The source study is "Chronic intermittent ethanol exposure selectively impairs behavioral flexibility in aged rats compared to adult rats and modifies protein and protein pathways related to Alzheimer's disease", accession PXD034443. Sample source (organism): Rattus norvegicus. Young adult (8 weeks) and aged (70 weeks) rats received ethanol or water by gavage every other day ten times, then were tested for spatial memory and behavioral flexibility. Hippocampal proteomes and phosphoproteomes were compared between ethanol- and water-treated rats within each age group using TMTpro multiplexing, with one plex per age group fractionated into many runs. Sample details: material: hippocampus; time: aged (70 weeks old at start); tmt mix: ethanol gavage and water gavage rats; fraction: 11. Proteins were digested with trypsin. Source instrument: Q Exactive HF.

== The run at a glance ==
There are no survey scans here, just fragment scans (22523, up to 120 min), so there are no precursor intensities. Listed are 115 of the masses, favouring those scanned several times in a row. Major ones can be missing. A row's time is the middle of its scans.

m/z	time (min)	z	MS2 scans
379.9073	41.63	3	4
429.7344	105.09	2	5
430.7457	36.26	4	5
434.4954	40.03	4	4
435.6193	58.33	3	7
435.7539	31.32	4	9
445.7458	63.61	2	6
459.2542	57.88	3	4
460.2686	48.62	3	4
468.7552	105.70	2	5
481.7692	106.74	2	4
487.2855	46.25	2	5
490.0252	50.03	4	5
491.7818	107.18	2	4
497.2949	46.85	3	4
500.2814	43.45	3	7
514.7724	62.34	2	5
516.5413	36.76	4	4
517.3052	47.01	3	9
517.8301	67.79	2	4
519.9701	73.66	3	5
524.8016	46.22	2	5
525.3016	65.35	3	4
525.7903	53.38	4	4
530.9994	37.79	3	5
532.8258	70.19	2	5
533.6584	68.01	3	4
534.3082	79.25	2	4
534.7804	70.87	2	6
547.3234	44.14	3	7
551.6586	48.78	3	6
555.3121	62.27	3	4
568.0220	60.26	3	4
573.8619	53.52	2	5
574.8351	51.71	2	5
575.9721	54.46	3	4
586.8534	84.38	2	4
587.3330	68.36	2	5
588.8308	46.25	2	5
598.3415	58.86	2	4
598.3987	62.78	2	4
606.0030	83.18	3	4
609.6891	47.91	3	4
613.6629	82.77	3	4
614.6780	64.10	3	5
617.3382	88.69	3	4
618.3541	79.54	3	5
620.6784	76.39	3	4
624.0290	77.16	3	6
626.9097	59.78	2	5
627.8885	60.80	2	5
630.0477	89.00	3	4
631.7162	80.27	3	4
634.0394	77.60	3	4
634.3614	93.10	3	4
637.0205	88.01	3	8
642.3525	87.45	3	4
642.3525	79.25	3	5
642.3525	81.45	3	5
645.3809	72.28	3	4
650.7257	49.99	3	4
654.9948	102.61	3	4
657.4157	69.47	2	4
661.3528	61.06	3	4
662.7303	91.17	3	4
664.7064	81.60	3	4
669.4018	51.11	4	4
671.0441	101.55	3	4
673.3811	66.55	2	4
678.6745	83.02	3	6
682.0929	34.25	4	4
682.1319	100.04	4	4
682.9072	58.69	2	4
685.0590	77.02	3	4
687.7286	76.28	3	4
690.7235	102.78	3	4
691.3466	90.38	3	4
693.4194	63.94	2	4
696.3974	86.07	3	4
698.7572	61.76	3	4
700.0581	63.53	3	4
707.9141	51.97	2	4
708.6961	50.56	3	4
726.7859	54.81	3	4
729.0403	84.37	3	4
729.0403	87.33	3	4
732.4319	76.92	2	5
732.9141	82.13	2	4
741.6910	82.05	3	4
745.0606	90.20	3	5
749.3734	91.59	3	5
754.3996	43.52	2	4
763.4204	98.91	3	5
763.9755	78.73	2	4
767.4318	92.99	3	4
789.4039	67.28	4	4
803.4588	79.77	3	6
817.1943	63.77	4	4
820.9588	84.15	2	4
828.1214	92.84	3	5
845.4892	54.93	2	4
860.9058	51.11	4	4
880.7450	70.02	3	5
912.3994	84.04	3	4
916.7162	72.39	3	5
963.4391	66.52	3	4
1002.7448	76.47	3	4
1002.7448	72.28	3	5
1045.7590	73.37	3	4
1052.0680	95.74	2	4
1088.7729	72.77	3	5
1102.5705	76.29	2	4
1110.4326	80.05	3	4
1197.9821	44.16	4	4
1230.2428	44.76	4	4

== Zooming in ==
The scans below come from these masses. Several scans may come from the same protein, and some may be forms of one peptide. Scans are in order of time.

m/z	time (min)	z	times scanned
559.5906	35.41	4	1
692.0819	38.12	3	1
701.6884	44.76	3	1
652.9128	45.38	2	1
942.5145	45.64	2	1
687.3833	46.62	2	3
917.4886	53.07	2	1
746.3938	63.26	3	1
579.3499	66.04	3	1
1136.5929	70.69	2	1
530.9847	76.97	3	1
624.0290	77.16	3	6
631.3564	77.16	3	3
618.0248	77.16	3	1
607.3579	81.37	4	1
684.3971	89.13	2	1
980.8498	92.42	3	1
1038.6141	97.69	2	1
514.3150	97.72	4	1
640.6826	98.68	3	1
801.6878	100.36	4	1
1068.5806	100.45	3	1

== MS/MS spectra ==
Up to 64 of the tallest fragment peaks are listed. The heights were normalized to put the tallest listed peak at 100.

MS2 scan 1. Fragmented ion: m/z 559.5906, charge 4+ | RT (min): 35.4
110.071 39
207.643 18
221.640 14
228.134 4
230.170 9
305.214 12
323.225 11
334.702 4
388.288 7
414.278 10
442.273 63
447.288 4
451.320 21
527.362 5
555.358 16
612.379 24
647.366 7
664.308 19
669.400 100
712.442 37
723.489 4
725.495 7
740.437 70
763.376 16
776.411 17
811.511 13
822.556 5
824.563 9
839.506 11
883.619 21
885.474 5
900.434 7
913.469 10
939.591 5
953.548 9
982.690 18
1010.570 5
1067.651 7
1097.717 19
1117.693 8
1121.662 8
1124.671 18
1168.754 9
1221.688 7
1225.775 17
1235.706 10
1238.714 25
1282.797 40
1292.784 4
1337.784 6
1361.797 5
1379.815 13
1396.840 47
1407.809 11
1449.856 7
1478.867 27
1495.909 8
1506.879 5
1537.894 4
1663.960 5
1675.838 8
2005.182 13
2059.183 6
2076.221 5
What each peak is: 451.320 = y1+ +K[TMTpro], 883.619 = y2+ +K[TMTpro], 982.690 = y3+ +V, 1097.717 = y4+ +D, 1168.754 = y5+ +A, 1225.775 = y6+ +G, 1282.797 = y7+ +G, 1396.840 = y8+ +N, 1495.909 = y9+ +V, 442.273 = b1+ +[TMTpro]-H, 221.640 = b1++, 555.358 = b2+ +L, 612.379 = b3+ +G, 669.400 = b4+ +G, 740.437 = b5+ +A, 839.506 = b6+ +V, 953.548 = b7+ +N, 1010.570 = b8+ +G, 1379.815 = y8-NH3+, 1663.960 = y12-NH3+, 414.278 = a1+, 527.362 = a2+, 712.442 = a5+, 811.511 = a6+, 228.134 = internal LGG, 110.071 = H immonium, 305.214 = cleaved tag
Best candidate: [TMTpro]-HLGGAVNGGADVK[TMTpro]K[TMTpro] [99%]
Source protein: Receptor-type tyrosine-protein phosphatase-like N (Ptprn, Q63259)

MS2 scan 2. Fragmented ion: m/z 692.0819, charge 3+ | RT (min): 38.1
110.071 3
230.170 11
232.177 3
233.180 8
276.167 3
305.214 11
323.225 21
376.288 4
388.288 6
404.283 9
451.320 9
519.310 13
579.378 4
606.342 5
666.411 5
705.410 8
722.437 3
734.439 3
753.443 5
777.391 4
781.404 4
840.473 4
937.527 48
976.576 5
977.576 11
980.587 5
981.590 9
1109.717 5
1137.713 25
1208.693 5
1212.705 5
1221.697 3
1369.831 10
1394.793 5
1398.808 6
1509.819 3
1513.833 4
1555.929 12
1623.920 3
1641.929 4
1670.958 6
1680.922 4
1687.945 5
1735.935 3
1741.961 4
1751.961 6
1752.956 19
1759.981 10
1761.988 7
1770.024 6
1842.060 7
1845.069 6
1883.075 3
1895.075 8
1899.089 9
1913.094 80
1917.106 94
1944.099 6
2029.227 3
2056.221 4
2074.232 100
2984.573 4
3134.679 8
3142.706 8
What each peak is: 451.320 = y1+ +K[TMTpro], 579.378 = y2+ +Q, 666.411 = y3+ +S, 753.443 = y4+ +S, 840.473 = y5+ +S, 937.527 = y6+ +P, 1369.831 = y7+ +K[TMTpro], 1555.929 = y9+ +SV, 1670.958 = y10+ +D, 404.283 = b1+ +[TMTpro]-V, 519.310 = b2+ +D, 606.342 = b3+ +S, 705.410 = b4+ +V, 1137.713 = b5+ +K[TMTpro], 1623.920 = b10+, 376.288 = a1+, 1109.717 = a5+, 2074.232 = precursor+, 734.439 = internal DSVK[TMTpro], 305.214 = cleaved tag
Best candidate: [TMTpro]-VDSVK[TMTpro]PSSSQK[TMTpro] [99%]
Source protein: RB binding protein 6, ubiquitin ligase (Rbbp6, A0ABK0LEQ4)

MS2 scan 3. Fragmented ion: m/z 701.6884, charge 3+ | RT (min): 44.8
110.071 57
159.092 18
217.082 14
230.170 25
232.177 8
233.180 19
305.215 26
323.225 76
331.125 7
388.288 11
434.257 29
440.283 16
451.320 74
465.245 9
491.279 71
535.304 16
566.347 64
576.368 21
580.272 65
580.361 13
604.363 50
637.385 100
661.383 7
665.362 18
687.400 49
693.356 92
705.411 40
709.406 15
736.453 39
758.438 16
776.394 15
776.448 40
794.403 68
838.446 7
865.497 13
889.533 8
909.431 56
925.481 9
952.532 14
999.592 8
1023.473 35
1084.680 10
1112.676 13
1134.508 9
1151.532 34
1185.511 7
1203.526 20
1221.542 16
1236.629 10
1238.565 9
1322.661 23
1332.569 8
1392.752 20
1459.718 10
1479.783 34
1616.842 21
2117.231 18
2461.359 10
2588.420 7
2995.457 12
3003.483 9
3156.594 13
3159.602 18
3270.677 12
What each peak is: 451.320 = y1+ +K[TMTpro], 566.347 = y2+ +D, 637.385 = y3+ +A, 736.453 = y4+ +V, 865.497 = y5+ +E, 952.532 = y6+ +S, 465.245 = b1+ +[TMTpro]-C[Carbamidomethyl], 580.272 = b2+ +D, 693.356 = b3+ +I, 794.403 = b4+ +T, 909.431 = b5+ +D, 1023.473 = b6+ +N, 1151.532 = b7+ +Q, 1238.565 = b8+ +S, 776.394 = b4-H2O+, 1134.508 = b7-NH3+, 1221.542 = b8-NH3+, 665.362 = a3+, 217.082 = internal TD, 331.125 = internal TDN, 305.215 = cleaved tag
Best candidate: [TMTpro]-C[Carbamidomethyl]DITDNQSEVADK[TMTpro] [99%]
Source protein: Nuclear pore complex protein Nup93 (Nup93, Q66HC5)

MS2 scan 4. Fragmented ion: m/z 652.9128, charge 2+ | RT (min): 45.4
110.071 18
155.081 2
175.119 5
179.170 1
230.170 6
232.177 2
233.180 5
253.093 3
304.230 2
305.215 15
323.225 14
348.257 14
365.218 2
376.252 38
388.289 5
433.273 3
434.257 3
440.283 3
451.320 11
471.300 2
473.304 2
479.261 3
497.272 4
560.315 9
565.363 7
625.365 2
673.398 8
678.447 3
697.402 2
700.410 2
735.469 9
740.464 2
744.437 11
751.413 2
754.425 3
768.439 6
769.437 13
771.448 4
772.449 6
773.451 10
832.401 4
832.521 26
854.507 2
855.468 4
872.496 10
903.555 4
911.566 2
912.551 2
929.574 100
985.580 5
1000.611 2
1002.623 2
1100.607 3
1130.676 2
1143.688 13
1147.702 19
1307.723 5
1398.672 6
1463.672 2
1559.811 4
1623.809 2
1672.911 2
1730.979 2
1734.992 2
What each peak is: 451.320 = y1+ +K[TMTpro], 565.363 = y2+ +N, 678.447 = y3+ +L, 735.469 = y4+ +G, 832.521 = y5+ +P, 929.574 = y6+ +P, 376.252 = b1+ +[TMTpro]-A, 473.304 = b2+ +P, 740.464 = b5+ +PGL, 854.507 = b6+ +N, 912.551 = y6-NH3+, 348.257 = a1+, 155.081 = internal PG, 365.218 = internal PPGL, 479.261 = internal PPGLN, 305.215 = cleaved tag
Best candidate: [TMTpro]-APPGLNK[TMTpro] [99%]
Source protein: Protein dispatched homolog 2 (Disp2, D3ZBZ6)

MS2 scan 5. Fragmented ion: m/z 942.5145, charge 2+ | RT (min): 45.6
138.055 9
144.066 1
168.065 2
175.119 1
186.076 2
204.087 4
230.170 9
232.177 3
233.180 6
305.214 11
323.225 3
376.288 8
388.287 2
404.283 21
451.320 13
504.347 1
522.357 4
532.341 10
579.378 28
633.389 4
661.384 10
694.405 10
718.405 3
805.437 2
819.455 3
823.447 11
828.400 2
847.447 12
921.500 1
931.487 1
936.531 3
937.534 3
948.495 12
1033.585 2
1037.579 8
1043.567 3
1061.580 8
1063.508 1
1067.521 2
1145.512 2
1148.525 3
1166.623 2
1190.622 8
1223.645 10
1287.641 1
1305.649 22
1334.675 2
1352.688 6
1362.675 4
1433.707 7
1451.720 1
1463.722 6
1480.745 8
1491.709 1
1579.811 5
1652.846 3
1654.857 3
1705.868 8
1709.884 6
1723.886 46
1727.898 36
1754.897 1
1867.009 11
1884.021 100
What each peak is: 451.320 = y1+ +K[TMTpro], 522.357 = y2+ +A, 579.378 = y3+ +G, 694.405 = y4+ +D, 823.447 = y5+ +E, 936.531 = y6+ +I, 1037.579 = y7+ +T, 1166.623 = y8+ +E, 1223.645 = y9+ +G, 1352.688 = y10+ +E, 1480.745 = y11+ +Q, 404.283 = b1+ +[TMTpro]-V, 532.341 = b2+ +Q, 661.384 = b3+ +E, 718.405 = b4+ +G, 847.447 = b5+ +E, 948.495 = b6+ +T, 1061.580 = b7+ +I, 1190.622 = b8+ +E, 1305.649 = b9+ +D, 1362.675 = b10+ +G, 1433.707 = b11+ +A, 805.437 = y5-H2O+, 1334.675 = y10-H2O+, 1463.722 = y11-NH3+, 1043.567 = b7-H2O+, 1287.641 = b9-H2O+, 376.288 = a1+, 504.347 = a2+, 633.389 = a3+, 819.455 = a5+, 1033.585 = a7+, 1884.021 = precursor+, 305.214 = cleaved tag, 937.534 = y6+ 13C
Best candidate: [TMTpro]-VQEGETIEDGAK[TMTpro] [99%]
Source protein: Oxidized purine nucleoside triphosphate hydrolase (Nudt1, P53369)

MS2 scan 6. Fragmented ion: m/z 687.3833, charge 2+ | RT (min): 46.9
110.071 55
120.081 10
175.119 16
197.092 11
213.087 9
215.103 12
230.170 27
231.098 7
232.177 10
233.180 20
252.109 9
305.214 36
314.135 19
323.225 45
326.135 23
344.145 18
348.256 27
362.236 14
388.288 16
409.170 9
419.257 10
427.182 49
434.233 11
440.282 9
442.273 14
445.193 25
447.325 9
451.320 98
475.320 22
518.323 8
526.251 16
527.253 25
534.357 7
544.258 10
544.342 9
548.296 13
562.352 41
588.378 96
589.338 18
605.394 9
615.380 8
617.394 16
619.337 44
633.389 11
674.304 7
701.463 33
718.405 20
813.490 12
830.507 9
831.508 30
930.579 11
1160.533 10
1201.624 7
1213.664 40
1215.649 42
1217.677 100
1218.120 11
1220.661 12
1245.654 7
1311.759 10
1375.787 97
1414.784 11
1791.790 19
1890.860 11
What each peak is: 451.320 = y1+ +K[TMTpro], 588.378 = y2+ +H, 701.463 = y3+ +L, 830.507 = y4+ +E, 215.103 = b2+ +[Acetyl]-AT, 344.145 = b3+ +E, 445.193 = b4+ +T, 544.258 = b5+ +V, 197.092 = b2-H2O+, 326.135 = b3-H2O+, 427.182 = b4-H2O+, 526.251 = b5-H2O+, 110.071 = H immonium, 305.214 = cleaved tag
Best candidate: [Acetyl]-ATETVELHK[TMTpro] [99%]
Source protein: SAP domain-containing ribonucleoprotein (Sarnp, Q498U4)

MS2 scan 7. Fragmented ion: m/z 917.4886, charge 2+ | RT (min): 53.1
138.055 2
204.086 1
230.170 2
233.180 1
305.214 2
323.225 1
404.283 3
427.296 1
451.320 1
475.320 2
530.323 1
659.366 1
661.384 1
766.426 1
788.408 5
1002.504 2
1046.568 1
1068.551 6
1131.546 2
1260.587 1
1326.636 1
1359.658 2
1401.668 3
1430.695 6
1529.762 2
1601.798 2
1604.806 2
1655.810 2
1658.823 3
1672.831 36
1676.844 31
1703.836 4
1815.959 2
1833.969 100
What each peak is: 451.320 = y1+ +K[TMTpro], 766.426 = y4+ +EEG, 1002.504 = y6+ +VD[Cation:Na], 1131.546 = y7+ +E, 1260.587 = y8+ +E, 1359.658 = y9+ +V, 1430.695 = y10+ +A, 404.283 = b1+ +[TMTpro]-V, 475.320 = b2+ +A, 1068.551 = b7+, 1326.636 = b9+ +EE, 1833.969 = precursor+, 305.214 = cleaved tag
Best candidate: [TMTpro]-VAVEEVDEEGK[TMTpro] with a sodium ion in place of a proton (+21.982 Da); the site is not settled [40%]
Source protein: Prelamin-A/C (Lmna, P48679), if the peptide is right

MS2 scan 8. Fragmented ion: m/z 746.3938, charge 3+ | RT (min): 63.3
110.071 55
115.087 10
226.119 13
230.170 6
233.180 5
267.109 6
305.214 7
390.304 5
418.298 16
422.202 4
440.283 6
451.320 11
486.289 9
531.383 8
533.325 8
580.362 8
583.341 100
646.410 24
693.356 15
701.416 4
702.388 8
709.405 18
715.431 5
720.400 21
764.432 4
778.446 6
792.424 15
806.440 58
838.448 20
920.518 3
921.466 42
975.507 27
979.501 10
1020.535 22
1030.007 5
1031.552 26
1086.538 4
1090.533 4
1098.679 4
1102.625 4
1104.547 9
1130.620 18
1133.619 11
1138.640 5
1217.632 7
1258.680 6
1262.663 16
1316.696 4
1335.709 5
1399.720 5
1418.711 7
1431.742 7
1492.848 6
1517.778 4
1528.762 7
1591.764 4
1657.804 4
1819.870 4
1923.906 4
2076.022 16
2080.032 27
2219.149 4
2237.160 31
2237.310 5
What each peak is: 451.320 = y1+ +K[TMTpro], 580.362 = y2+ +E, 709.405 = y3+ +E, 838.448 = y4+ +E, 975.507 = y5+ +H, 1104.547 = y6+ +E, 1217.632 = y7+ +L, 1316.696 = y8+ +V, 1819.870 = y12+, 418.298 = b1+ +[TMTpro]-I, 533.325 = b2+ +D, 693.356 = b3+ +C[Carbamidomethyl], 792.424 = b4+ +V, 921.466 = b5+ +E, 1020.535 = b6+ +V, 1133.619 = b7+ +L, 1262.663 = b8+ +E, 1399.720 = b9+ +H, 1528.762 = b10+ +E, 1657.804 = b11+ +E, 1086.538 = y6-H2O+, 390.304 = a1+, 764.432 = a4+, 2237.160 = precursor+, 110.071 = H immonium, 305.214 = cleaved tag
Best candidate: [TMTpro]-IDC[Carbamidomethyl]VEVLEHEEEK[TMTpro] [99%]
Source protein: Phosphatidylinositol 4-phosphate 3-kinase C2 domain-containing subunit alpha (Pik3c2a, D3ZTF6)

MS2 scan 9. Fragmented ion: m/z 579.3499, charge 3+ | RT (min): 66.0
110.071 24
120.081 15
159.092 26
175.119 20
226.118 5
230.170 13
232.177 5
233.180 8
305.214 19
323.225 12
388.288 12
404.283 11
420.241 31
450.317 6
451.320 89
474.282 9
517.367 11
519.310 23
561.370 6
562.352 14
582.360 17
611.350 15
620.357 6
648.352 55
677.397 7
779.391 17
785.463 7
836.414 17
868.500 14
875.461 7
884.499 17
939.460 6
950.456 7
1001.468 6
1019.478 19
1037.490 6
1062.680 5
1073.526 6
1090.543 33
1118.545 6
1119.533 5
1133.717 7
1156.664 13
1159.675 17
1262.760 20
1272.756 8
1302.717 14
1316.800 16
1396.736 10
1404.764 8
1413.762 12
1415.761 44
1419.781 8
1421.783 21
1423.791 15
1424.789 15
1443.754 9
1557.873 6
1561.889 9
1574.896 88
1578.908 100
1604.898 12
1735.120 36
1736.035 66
What each peak is: 175.119 = y1+ +R, 474.282 = y3+ +WL, 884.499 = y7+, 1316.800 = y8+ +K[TMTpro], 420.241 = b1+ +[TMTpro]-D, 1062.680 = b4+ +K[TMTpro]PL, 1133.717 = b5+ +A, 1262.760 = b6+ +E, 1736.035 = precursor+, 159.092 = W immonium, 305.214 = cleaved tag
Best candidate: [TMTpro]-DK[TMTpro]PLAEWLR [90%]
Source protein: Phosphatidylinositol 4-phosphate 3-kinase C2 domain-containing subunit alpha (Pik3c2a, D3ZTF6)

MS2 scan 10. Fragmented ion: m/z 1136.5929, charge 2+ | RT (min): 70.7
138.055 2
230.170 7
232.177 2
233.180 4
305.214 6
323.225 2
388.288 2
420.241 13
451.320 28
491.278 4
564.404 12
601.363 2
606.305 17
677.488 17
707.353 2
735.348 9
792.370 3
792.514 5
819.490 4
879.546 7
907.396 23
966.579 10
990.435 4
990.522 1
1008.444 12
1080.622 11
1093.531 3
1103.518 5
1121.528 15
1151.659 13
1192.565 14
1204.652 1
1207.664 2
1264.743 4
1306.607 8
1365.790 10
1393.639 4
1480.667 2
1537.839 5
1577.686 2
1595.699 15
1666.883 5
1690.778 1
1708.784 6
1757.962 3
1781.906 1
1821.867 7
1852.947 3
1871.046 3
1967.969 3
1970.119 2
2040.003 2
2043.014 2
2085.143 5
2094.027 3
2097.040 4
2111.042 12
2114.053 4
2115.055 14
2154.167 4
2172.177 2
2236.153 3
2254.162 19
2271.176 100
What each peak is: 451.320 = y1+ +K[TMTpro], 564.404 = y2+ +L, 677.488 = y3+ +L, 792.514 = y4+ +D, 879.546 = y5+ +S, 966.579 = y6+ +S, 1080.622 = y7+ +N, 1151.659 = y8+ +A, 1264.743 = y9+ +L, 1365.790 = y10+ +T, 1537.839 = y12+ +GD, 1666.883 = y13+ +E, 1781.906 = y14+ +D, 1852.947 = y15+ +A, 420.241 = b1+ +[TMTpro]-D, 491.278 = b2+ +A, 606.305 = b3+ +D, 735.348 = b4+ +E, 792.370 = b5+ +G, 907.396 = b6+ +D, 1008.444 = b7+ +T, 1121.528 = b8+ +L, 1192.565 = b9+ +A, 1306.607 = b10+ +N, 1393.639 = b11+ +S, 1480.667 = b12+ +S, 1595.699 = b13+ +D, 1708.784 = b14+ +L, 1821.867 = b15+ +L, 990.435 = b7-H2O+, 1103.518 = b8-H2O+, 1577.686 = b13-H2O+, 1690.778 = b14-H2O+, 707.353 = a4+, 1093.531 = a8+, 305.214 = cleaved tag
Best candidate: [TMTpro]-DADEGDTLANSSDLLK[TMTpro] [99%]
Source protein: Proenkephalin-A (Penk, P04094)

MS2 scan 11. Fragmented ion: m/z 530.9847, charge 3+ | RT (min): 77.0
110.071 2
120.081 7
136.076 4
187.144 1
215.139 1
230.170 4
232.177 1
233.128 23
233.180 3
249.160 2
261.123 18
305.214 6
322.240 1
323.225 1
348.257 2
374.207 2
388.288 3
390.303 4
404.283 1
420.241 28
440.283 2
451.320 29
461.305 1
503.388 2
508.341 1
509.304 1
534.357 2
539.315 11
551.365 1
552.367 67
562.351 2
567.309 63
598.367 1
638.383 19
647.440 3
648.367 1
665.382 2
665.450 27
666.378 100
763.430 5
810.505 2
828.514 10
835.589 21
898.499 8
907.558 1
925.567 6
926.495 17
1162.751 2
What each peak is: 451.320 = y1+ +K[TMTpro], 552.367 = y2+ +T, 665.450 = y3+ +I, 828.514 = y4+ +Y, 925.567 = y5+ +P, 420.241 = b1+ +[TMTpro]-D, 567.309 = b2+ +F, 666.378 = b3+ +V, 763.430 = b4+ +P, 926.495 = b5+ +Y, 534.357 = y2-H2O+, 647.440 = y3-H2O+, 810.505 = y4-H2O+, 907.558 = y5-H2O+, 648.367 = b3-H2O+, 539.315 = a2+, 638.383 = a3+, 898.499 = a5+, 187.144 = internal IT-CO, 215.139 = internal IT, 233.128 = internal PY-CO, 261.123 = internal PY, 374.207 = internal PYI, 120.081 = F immonium, 136.076 = Y immonium, 305.214 = cleaved tag
Best candidate: [TMTpro]-DFVPYITK[TMTpro] [99%]
Source protein: Tuberin (Tsc2, P49816)

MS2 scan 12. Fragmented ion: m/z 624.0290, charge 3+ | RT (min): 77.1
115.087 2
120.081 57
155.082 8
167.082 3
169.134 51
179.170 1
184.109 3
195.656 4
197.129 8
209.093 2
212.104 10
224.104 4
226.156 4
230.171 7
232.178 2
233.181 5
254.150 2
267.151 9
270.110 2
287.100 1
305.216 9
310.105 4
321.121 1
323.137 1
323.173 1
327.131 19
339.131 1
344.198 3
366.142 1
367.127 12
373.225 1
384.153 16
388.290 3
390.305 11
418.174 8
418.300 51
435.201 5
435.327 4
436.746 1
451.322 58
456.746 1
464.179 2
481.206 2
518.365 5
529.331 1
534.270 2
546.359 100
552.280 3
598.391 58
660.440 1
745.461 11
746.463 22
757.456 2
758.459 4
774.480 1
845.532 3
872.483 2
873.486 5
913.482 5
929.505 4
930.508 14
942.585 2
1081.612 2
What each peak is: 451.322 = y1+ +K[TMTpro], 598.391 = y2+ +F, 745.461 = y3+ +F, 418.300 = b1+ +[TMTpro]-I, 546.359 = b2+ +Q, 757.456 = b4+ +PN, 872.483 = b5+ +D, 929.505 = b6+ +G, 529.331 = b2-NH3+, 390.305 = a1+, 518.365 = a2+, 155.082 = internal GP, 169.134 = internal PV-CO, 184.109 = internal PN-CO, 197.129 = internal PV, 212.104 = internal PN, 254.150 = internal GPV, 270.110 = internal DGP, 287.100 = internal NDG, 327.131 = internal PND, 344.198 = internal PVF, 384.153 = internal PNDG, 481.206 = internal PNDGP, 120.081 = F immonium, 305.216 = cleaved tag
Best candidate: [TMTpro]-IQPNDGPVFFK[TMTpro] [99%]
Source protein: CB1 cannabinoid receptor-interacting protein 1 (Cnrip1, Q5M7A7)

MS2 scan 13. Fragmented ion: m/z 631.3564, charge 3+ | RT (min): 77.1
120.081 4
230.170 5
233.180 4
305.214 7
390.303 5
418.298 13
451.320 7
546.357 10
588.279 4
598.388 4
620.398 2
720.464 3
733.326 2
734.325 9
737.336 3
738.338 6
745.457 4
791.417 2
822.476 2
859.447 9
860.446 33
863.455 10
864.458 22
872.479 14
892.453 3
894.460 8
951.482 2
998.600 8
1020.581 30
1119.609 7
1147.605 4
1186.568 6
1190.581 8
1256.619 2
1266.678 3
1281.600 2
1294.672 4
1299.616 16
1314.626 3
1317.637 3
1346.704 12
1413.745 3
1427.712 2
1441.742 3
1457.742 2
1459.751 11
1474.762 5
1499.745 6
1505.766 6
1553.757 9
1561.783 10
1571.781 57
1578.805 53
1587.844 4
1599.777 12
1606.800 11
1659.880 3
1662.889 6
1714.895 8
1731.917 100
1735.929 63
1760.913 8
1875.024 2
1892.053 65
What each peak is: 451.320 = y1+ +K[TMTpro], 598.388 = y2+ +F, 745.457 = y3+ +F, 998.600 = y6+ +GPV, 1346.704 = y9+ +PND[Cation:Na], 1474.762 = y10+ +Q, 418.298 = b1+ +[TMTpro]-I, 546.357 = b2+ +Q, 894.460 = b5+ +PND[Cation:Na], 951.482 = b6+ +G, 1147.605 = b8+ +PV, 1294.672 = b9+ +F, 1441.742 = b10+ +F, 1457.742 = y10-NH3+, 390.303 = a1+, 1119.609 = a8+, 1266.678 = a9+, 1413.745 = a10+, 1892.053 = precursor+, 120.081 = F immonium, 305.214 = cleaved tag
Best candidate: [TMTpro]-IQPNDGPVFFK[TMTpro], carrying a sodium ion in place of a proton (+21.982 Da) at an undetermined site [40%]
Source protein: CB1 cannabinoid receptor-interacting protein 1 (Cnrip1, Q5M7A7), if the peptide is right

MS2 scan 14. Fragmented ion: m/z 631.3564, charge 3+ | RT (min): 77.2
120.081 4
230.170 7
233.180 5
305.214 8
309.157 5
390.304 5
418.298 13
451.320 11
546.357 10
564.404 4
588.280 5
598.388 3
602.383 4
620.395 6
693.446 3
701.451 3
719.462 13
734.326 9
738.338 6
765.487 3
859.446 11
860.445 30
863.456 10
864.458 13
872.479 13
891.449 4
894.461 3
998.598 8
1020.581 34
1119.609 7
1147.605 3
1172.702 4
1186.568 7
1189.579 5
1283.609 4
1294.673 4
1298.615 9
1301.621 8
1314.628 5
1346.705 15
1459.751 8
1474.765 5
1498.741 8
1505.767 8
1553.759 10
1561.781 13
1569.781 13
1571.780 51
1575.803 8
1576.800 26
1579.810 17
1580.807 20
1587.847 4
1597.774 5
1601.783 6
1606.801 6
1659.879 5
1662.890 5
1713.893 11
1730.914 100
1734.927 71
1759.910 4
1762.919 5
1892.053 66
What each peak is: 451.320 = y1+ +K[TMTpro], 598.388 = y2+ +F, 998.598 = y6+, 1346.705 = y9+ +PND[Cation:Na], 1474.765 = y10+ +Q, 418.298 = b1+ +[TMTpro]-I, 546.357 = b2+ +Q, 894.461 = b5+ +PND[Cation:Na], 1147.605 = b8+ +GPV, 1294.673 = b9+ +F, 390.304 = a1+, 1119.609 = a8+, 1892.053 = precursor+, 120.081 = F immonium, 305.214 = cleaved tag
Best candidate: [TMTpro]-IQPNDGPVFFK[TMTpro] and a sodium ion in place of a proton (+21.982 Da), position not fixed by the fragments [40%]
Source protein: CB1 cannabinoid receptor-interacting protein 1 (Cnrip1, Q5M7A7), if the peptide is right

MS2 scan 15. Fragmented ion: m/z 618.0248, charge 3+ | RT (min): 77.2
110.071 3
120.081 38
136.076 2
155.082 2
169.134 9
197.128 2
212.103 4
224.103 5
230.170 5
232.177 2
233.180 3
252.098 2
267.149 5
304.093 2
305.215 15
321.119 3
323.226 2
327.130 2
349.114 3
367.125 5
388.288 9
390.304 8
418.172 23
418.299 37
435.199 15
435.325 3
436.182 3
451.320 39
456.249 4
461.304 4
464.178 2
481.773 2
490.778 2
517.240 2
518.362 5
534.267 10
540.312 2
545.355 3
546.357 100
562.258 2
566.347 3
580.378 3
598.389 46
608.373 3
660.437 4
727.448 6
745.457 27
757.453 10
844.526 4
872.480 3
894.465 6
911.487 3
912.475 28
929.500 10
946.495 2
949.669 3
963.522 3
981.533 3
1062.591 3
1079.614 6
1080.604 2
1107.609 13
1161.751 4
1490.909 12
What each peak is: -
Best candidate: none found

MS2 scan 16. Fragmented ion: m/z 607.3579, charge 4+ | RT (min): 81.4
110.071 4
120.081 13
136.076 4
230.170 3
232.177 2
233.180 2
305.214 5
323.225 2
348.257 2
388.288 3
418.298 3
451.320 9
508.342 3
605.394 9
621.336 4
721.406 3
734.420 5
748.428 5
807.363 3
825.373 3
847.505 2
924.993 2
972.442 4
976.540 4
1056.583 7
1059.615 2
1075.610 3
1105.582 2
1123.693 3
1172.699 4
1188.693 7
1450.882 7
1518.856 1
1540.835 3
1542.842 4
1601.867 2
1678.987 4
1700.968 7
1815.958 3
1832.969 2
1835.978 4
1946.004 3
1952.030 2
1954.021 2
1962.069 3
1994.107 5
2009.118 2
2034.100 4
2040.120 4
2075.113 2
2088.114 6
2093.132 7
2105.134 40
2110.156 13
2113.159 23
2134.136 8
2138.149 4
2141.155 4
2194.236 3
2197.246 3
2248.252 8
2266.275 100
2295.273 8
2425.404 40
What each peak is: 451.320 = y1+ +K[TMTpro], 976.540 = y5+, 1105.582 = y6+ +E, 2009.118 = y11+, 418.298 = b1+ +[TMTpro]-L, 1450.882 = b7+, 1700.968 = b9+ +LD[Cation:Na], 120.081 = F immonium, 305.214 = cleaved tag
Best candidate: [TMTpro]-LQTLK[TMTpro]EELDFQK[TMTpro] + a sodium ion in place of a proton (+21.982 Da) (site open) [40%]
Source protein: Prelamin-A/C (Lmna, P48679), if the peptide is right

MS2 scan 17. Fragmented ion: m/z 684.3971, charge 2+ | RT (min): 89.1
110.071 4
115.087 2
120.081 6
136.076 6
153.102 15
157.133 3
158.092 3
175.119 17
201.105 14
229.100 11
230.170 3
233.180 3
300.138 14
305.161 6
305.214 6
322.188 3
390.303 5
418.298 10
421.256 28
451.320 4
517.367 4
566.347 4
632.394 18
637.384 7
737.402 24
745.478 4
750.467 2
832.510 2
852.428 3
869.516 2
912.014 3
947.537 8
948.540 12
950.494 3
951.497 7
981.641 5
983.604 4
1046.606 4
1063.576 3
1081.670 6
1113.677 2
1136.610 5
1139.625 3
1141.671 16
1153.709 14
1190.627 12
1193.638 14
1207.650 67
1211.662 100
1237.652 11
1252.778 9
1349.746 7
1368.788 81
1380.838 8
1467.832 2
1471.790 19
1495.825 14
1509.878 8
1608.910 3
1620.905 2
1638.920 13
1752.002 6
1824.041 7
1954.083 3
What each peak is: 175.119 = y1+ +R, 322.188 = y2+ +F, 421.256 = y3+ +V, 950.494 = y8+, 418.298 = b1+ +[TMTpro]-I, 517.367 = b2+ +V, 632.394 = b3+ +D, 745.478 = b4+ +I, 832.510 = b5+ +S, 947.537 = b6+ +D, 1046.606 = b7+ +V, 158.092 = y1-NH3+, 305.161 = y2-NH3+, 390.303 = a1+, 120.081 = F immonium, 305.214 = cleaved tag
Best candidate: [TMTpro]-IVDISDVFR [99%]
Source protein: Aspartate--tRNA ligase, mitochondrial (Dars2, Q3KRD0)

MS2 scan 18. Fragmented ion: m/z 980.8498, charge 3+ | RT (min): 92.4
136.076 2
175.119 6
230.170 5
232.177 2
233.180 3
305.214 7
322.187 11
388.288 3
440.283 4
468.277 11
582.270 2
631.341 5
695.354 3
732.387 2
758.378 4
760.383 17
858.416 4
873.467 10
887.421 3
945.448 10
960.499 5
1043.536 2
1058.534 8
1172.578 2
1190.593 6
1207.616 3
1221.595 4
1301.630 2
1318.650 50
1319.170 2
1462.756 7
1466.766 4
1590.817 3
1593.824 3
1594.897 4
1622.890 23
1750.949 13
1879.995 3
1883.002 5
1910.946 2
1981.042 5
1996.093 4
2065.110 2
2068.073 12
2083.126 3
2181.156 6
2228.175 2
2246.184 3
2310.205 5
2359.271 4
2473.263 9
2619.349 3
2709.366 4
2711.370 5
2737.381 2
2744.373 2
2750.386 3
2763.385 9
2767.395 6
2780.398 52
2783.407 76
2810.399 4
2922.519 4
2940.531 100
What each peak is: 175.119 = y1+ +R, 322.187 = y2+ +F, 582.270 = y4+ +ME, 695.354 = y5+ +L, 858.416 = y6+ +Y, 945.448 = y7+ +S, 1058.534 = y8+ +L, 1221.595 = y9+ +Y, 1318.650 = y10+ +P, 1750.949 = y11+ +K[TMTpro], 1879.995 = y12+ +E, 1981.042 = y13+ +T, 2068.073 = y14+ +S, 2181.156 = y15+ +I, 2310.205 = y16+ +E, 2473.263 = y17+ +Y, 468.277 = b1+ +[TMTpro]-Y, 631.341 = b2+ +Y, 760.383 = b3+ +E, 873.467 = b4+ +I, 960.499 = b5+ +S, 1190.593 = b7+ +TE, 1622.890 = b8+ +K[TMTpro], 1883.002 = b10+ +PY, 1996.093 = b11+ +L, 2083.126 = b12+ +S, 2246.184 = b13+ +Y, 2359.271 = b14+ +L, 2619.349 = b16+ +ME, 1301.630 = y10-NH3+, 1043.536 = b6-H2O+, 1172.578 = b7-H2O+, 2065.110 = b12-H2O+, 2228.175 = b13-H2O+, 440.283 = a1+, 732.387 = a3+, 1594.897 = a8+, 2940.531 = precursor+, 136.076 = Y immonium, 305.214 = cleaved tag
Best candidate: [TMTpro]-YYEISTEK[TMTpro]PYLSYLMEFR [99%]
Source protein: Coronin (Coro2b, F1LMV9)

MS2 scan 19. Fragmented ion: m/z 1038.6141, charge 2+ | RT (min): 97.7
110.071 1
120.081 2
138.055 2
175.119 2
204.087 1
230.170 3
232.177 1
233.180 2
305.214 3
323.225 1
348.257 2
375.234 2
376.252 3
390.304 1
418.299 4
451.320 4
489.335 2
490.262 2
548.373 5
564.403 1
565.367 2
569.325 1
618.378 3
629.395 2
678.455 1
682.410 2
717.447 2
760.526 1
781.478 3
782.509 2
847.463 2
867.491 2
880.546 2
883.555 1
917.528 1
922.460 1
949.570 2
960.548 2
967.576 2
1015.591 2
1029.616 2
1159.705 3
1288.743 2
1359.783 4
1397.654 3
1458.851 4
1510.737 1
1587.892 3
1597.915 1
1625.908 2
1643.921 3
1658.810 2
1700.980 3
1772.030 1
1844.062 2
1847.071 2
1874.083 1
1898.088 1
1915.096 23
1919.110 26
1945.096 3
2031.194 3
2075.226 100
What each peak is: -
Best candidate: none found

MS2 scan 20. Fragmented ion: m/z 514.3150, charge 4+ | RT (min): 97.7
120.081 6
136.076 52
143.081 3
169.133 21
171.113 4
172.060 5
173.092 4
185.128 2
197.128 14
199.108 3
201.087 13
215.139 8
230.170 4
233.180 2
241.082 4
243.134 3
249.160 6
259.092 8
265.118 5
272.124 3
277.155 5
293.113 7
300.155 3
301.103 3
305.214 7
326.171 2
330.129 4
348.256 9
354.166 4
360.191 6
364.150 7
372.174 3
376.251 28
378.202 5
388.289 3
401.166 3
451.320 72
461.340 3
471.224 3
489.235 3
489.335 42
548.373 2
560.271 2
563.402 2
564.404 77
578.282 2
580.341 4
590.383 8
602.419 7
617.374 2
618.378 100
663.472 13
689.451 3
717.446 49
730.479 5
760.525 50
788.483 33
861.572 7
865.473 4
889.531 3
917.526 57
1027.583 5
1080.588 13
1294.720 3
What each peak is: 451.320 = y1+ +K[TMTpro], 564.404 = y2+ +L, 663.472 = y3+ +V, 760.525 = y4+ +P, 861.572 = y5+ +T, 376.251 = b1+ +[TMTpro]-A, 489.335 = b2+ +L, 618.378 = b3+ +E, 717.446 = b4+ +V, 788.483 = b5+ +A, 917.526 = b6+ +E, 1080.588 = b7+ +Y, 1294.720 = b9+ +LT, 348.256 = a1+, 461.340 = a2+, 590.383 = a3+, 689.451 = a4+, 889.531 = a6+, 169.133 = internal PV-CO, 171.113 = internal VA, 173.092 = internal AE-CO, 197.128 = internal PV, 199.108 = internal TP, 201.087 = internal AE, 215.139 = internal LT, 243.134 = internal LE, 249.160 = internal YL-CO, 265.118 = internal EY-CO, 277.155 = internal YL, 293.113 = internal EY, 300.155 = internal EVA, 360.191 = internal YLT-H2O, 364.150 = internal AEY, 378.202 = internal YLT, 136.076 = Y immonium, 305.214 = cleaved tag
Best candidate: [TMTpro]-ALEVAEYLTPVLK[TMTpro] [99%]
Source protein: Ubiquitin-like-conjugating enzyme ATG3 (Atg3, Q6AZ50)

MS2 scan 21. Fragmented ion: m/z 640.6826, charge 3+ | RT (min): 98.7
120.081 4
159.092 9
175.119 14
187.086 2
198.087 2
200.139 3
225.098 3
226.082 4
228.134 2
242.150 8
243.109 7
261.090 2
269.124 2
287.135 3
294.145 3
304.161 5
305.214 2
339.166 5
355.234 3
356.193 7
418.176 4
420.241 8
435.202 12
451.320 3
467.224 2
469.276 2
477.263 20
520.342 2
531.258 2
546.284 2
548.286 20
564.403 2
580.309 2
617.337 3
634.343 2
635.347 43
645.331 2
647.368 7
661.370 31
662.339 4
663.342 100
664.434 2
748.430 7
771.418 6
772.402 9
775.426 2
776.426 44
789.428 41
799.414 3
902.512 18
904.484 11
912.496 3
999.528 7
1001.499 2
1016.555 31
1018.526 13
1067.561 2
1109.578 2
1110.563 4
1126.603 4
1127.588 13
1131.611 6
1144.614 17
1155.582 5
What each peak is: 175.119 = y1+ +R, 304.161 = y2+ +E, 435.202 = y3+ +M, 548.286 = y4+ +L, 661.370 = y5+ +L, 789.428 = y6+ +Q, 902.512 = y7+ +L, 1016.555 = y8+ +N, 1144.614 = y9+ +Q, 420.241 = b1+ +[TMTpro]-D, 477.263 = b2+ +G, 663.342 = b3+ +W, 776.426 = b4+ +I, 904.484 = b5+ +Q, 1018.526 = b6+ +N, 1131.611 = b7+ +L, 287.135 = y2-NH3+, 418.176 = y3-NH3+, 531.258 = y4-NH3+, 771.418 = y6-H2O+, 772.402 = y6-NH3+, 999.528 = y8-NH3+, 1126.603 = y9-H2O+, 1127.588 = y9-NH3+, 645.331 = b3-H2O+, 1001.499 = b6-NH3+, 635.347 = a3+, 748.430 = a4+, 200.139 = internal NL-CO, 228.134 = internal NL, 242.150 = internal IQ, 243.109 = internal QN, 261.090 = internal ME, 355.234 = internal LQL, 356.193 = internal IQN, 469.276 = internal IQNL, 159.092 = W immonium, 305.214 = cleaved tag
Best candidate: [TMTpro]-DGWIQNLQLLMER [99%]
Source protein: Tuberin (Tsc2, P49816)

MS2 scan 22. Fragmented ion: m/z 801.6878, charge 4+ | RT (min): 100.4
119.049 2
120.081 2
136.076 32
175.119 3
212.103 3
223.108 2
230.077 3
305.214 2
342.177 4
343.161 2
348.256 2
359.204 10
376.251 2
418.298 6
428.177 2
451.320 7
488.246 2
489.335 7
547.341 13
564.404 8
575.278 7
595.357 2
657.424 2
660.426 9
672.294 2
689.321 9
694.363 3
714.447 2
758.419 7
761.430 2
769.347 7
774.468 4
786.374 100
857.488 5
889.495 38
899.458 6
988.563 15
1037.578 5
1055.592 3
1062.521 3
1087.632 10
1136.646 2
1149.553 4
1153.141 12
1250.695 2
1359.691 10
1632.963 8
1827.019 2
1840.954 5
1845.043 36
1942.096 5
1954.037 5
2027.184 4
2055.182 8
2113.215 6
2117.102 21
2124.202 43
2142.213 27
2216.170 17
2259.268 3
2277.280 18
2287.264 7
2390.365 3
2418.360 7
What each peak is: 175.119 = y1+ +R, 359.204 = y3+ +PS, 488.246 = y4+ +E, 575.278 = y5+ +S, 689.321 = y6+ +N, 786.374 = y7+ +P, 899.458 = y8+ +L, 1062.521 = y9+ +Y, 1149.553 = y10+ +S, 1359.691 = y12+ +PL, 1840.954 = y16+, 1954.037 = y17+ +L, 2117.102 = y18+ +Y, 2216.170 = y19+ +V, 418.298 = b1+ +[TMTpro]-L, 547.341 = b2+ +E, 660.426 = b3+ +L, 774.468 = b4+ +N, 889.495 = b5+ +D, 988.563 = b6+ +V, 1087.632 = b7+ +V, 1250.695 = b8+ +Y, 1632.963 = b11+ +LIR, 1845.043 = b13+ +PD, 1942.096 = b14+ +P, 2055.182 = b15+ +L, 2142.213 = b16+ +S, 1153.141 = b17++ +Y, 2418.360 = b18+ +L, 342.177 = y3-NH3+, 672.294 = y6-NH3+, 769.347 = y7-NH3+, 1827.019 = b13-H2O+, 2124.202 = b16-H2O+, 2287.264 = b17-H2O+, 2027.184 = a15+, 2390.365 = a18+, 212.103 = internal PN, 230.077 = internal ND, 343.161 = internal LND, 428.177 = internal PNSE, 136.076 = Y immonium, 305.214 = cleaved tag
Best candidate: [TMTpro]-LELNDVVYLIRPDPLSYLPNSEPSR [99%]
Source protein: Potassium channel subfamily T member 2 (Kcnt2, Q6UVM4)

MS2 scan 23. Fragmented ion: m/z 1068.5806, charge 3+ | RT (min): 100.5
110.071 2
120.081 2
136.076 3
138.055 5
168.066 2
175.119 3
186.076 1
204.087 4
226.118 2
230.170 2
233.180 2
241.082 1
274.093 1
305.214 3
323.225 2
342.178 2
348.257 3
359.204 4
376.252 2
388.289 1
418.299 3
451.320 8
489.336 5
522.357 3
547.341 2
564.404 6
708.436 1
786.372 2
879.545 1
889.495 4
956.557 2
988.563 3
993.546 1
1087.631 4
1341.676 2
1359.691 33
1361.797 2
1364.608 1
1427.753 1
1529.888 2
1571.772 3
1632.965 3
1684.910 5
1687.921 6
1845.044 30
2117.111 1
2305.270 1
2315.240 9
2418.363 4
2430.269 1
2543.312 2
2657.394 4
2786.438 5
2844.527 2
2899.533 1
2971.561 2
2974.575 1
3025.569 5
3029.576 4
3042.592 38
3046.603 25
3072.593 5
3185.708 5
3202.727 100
The same neutral mass as scan 22, at another charge and at about the same time. Shared peaks include that scan's b11+, b13+, b18+, y1+, y3+, y7+, y12+ and y18+.
What each peak is: 175.119 = y1+ +R, 359.204 = y3+ +PS, 786.372 = y7+, 1359.691 = y12+, 1571.772 = y14+ +PD, 2117.111 = y18+, 2315.240 = y20+ +VV, 2430.269 = y21+ +D, 2657.394 = y23+ +LN, 2786.438 = y24+ +E, 418.299 = b1+ +[TMTpro]-L, 547.341 = b2+ +E, 889.495 = b5+ +LND, 988.563 = b6+ +V, 1087.631 = b7+ +V, 1632.965 = b11+, 1845.044 = b13+ +PD, 2305.270 = b17+, 2418.363 = b18+ +L, 342.178 = y3-NH3+, 1341.676 = y12-H2O+, 136.076 = Y immonium, 305.214 = cleaved tag
Best candidate: [TMTpro]-LELNDVVYLIRPDPLSYLPNSEPSR [99%]
Source protein: Potassium channel subfamily T member 2 (Kcnt2, Q6UVM4)

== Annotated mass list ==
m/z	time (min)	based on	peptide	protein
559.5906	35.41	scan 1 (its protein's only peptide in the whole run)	[TMTpro]-HLGGAVNGGADVK[TMTpro]K[TMTpro]	Ptprn (rests on one peptide)
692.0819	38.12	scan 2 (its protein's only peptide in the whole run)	[TMTpro]-VDSVK[TMTpro]PSSSQK[TMTpro]	Rbbp6 (rests on one peptide)
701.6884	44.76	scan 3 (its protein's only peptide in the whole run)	[TMTpro]-C[Carbamidomethyl]DITDNQSEVADK[TMTpro]	Nup93 (rests on one peptide)
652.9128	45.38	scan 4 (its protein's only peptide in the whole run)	[TMTpro]-APPGLNK[TMTpro]	Disp2 (rests on one peptide)
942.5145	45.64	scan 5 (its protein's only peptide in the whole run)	[TMTpro]-VQEGETIEDGAK[TMTpro]	Nudt1 (rests on one peptide)
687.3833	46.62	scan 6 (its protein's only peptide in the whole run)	[Acetyl]-ATETVELHK[TMTpro]	Sarnp (rests on one peptide)
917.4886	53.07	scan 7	[TMTpro]-VAVEEVDEEGK[TMTpro] and a sodium ion in place of a proton (+21.982 Da), position not fixed by the fragments (only a guess)	Lmna, if the peptide is right
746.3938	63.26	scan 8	[TMTpro]-IDC[Carbamidomethyl]VEVLEHEEEK[TMTpro]	Pik3c2a
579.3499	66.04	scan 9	[TMTpro]-DK[TMTpro]PLAEWLR	Pik3c2a
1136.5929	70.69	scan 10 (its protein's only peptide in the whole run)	[TMTpro]-DADEGDTLANSSDLLK[TMTpro]	Penk (rests on one peptide)
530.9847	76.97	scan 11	[TMTpro]-DFVPYITK[TMTpro]	Tsc2
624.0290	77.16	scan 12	[TMTpro]-IQPNDGPVFFK[TMTpro]	Cnrip1
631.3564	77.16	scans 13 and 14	[TMTpro]-IQPNDGPVFFK[TMTpro] and a sodium ion in place of a proton (+21.982 Da), position not fixed by the fragments (only a guess)	Cnrip1, if the peptide is right
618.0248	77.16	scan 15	unlabelled	-
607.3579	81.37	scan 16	[TMTpro]-LQTLK[TMTpro]EELDFQK[TMTpro] + a sodium ion in place of a proton (+21.982 Da) (site open) (only a guess)	Lmna, if the peptide is right
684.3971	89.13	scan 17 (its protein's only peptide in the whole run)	[TMTpro]-IVDISDVFR	Dars2 (rests on one peptide)
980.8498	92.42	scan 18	[TMTpro]-YYEISTEK[TMTpro]PYLSYLMEFR	Coro2b
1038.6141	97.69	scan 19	unlabelled	-
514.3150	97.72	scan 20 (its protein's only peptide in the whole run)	[TMTpro]-ALEVAEYLTPVLK[TMTpro]	Atg3 (rests on one peptide)
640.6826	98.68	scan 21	[TMTpro]-DGWIQNLQLLMER	Tsc2
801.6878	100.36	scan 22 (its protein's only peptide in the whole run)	[TMTpro]-LELNDVVYLIRPDPLSYLPNSEPSR	Kcnt2 (rests on one peptide)
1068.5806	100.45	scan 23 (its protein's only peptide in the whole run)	[TMTpro]-LELNDVVYLIRPDPLSYLPNSEPSR	Kcnt2 (rests on one peptide)

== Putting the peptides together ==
- Scans 8 and 9: 2 peptides of Phosphatidylinositol 4-phosphate 3-kinase C2 domain-containing subunit alpha (Pik3c2a, D3ZTF6). These scans cover residues 283-295 and 1209-1217 of its 1687 residues.
- Scans 11 and 21: 2 peptides of Tuberin (Tsc2, P49816). These scans cover residues 439-451 and 907-914 of its 1809 residues.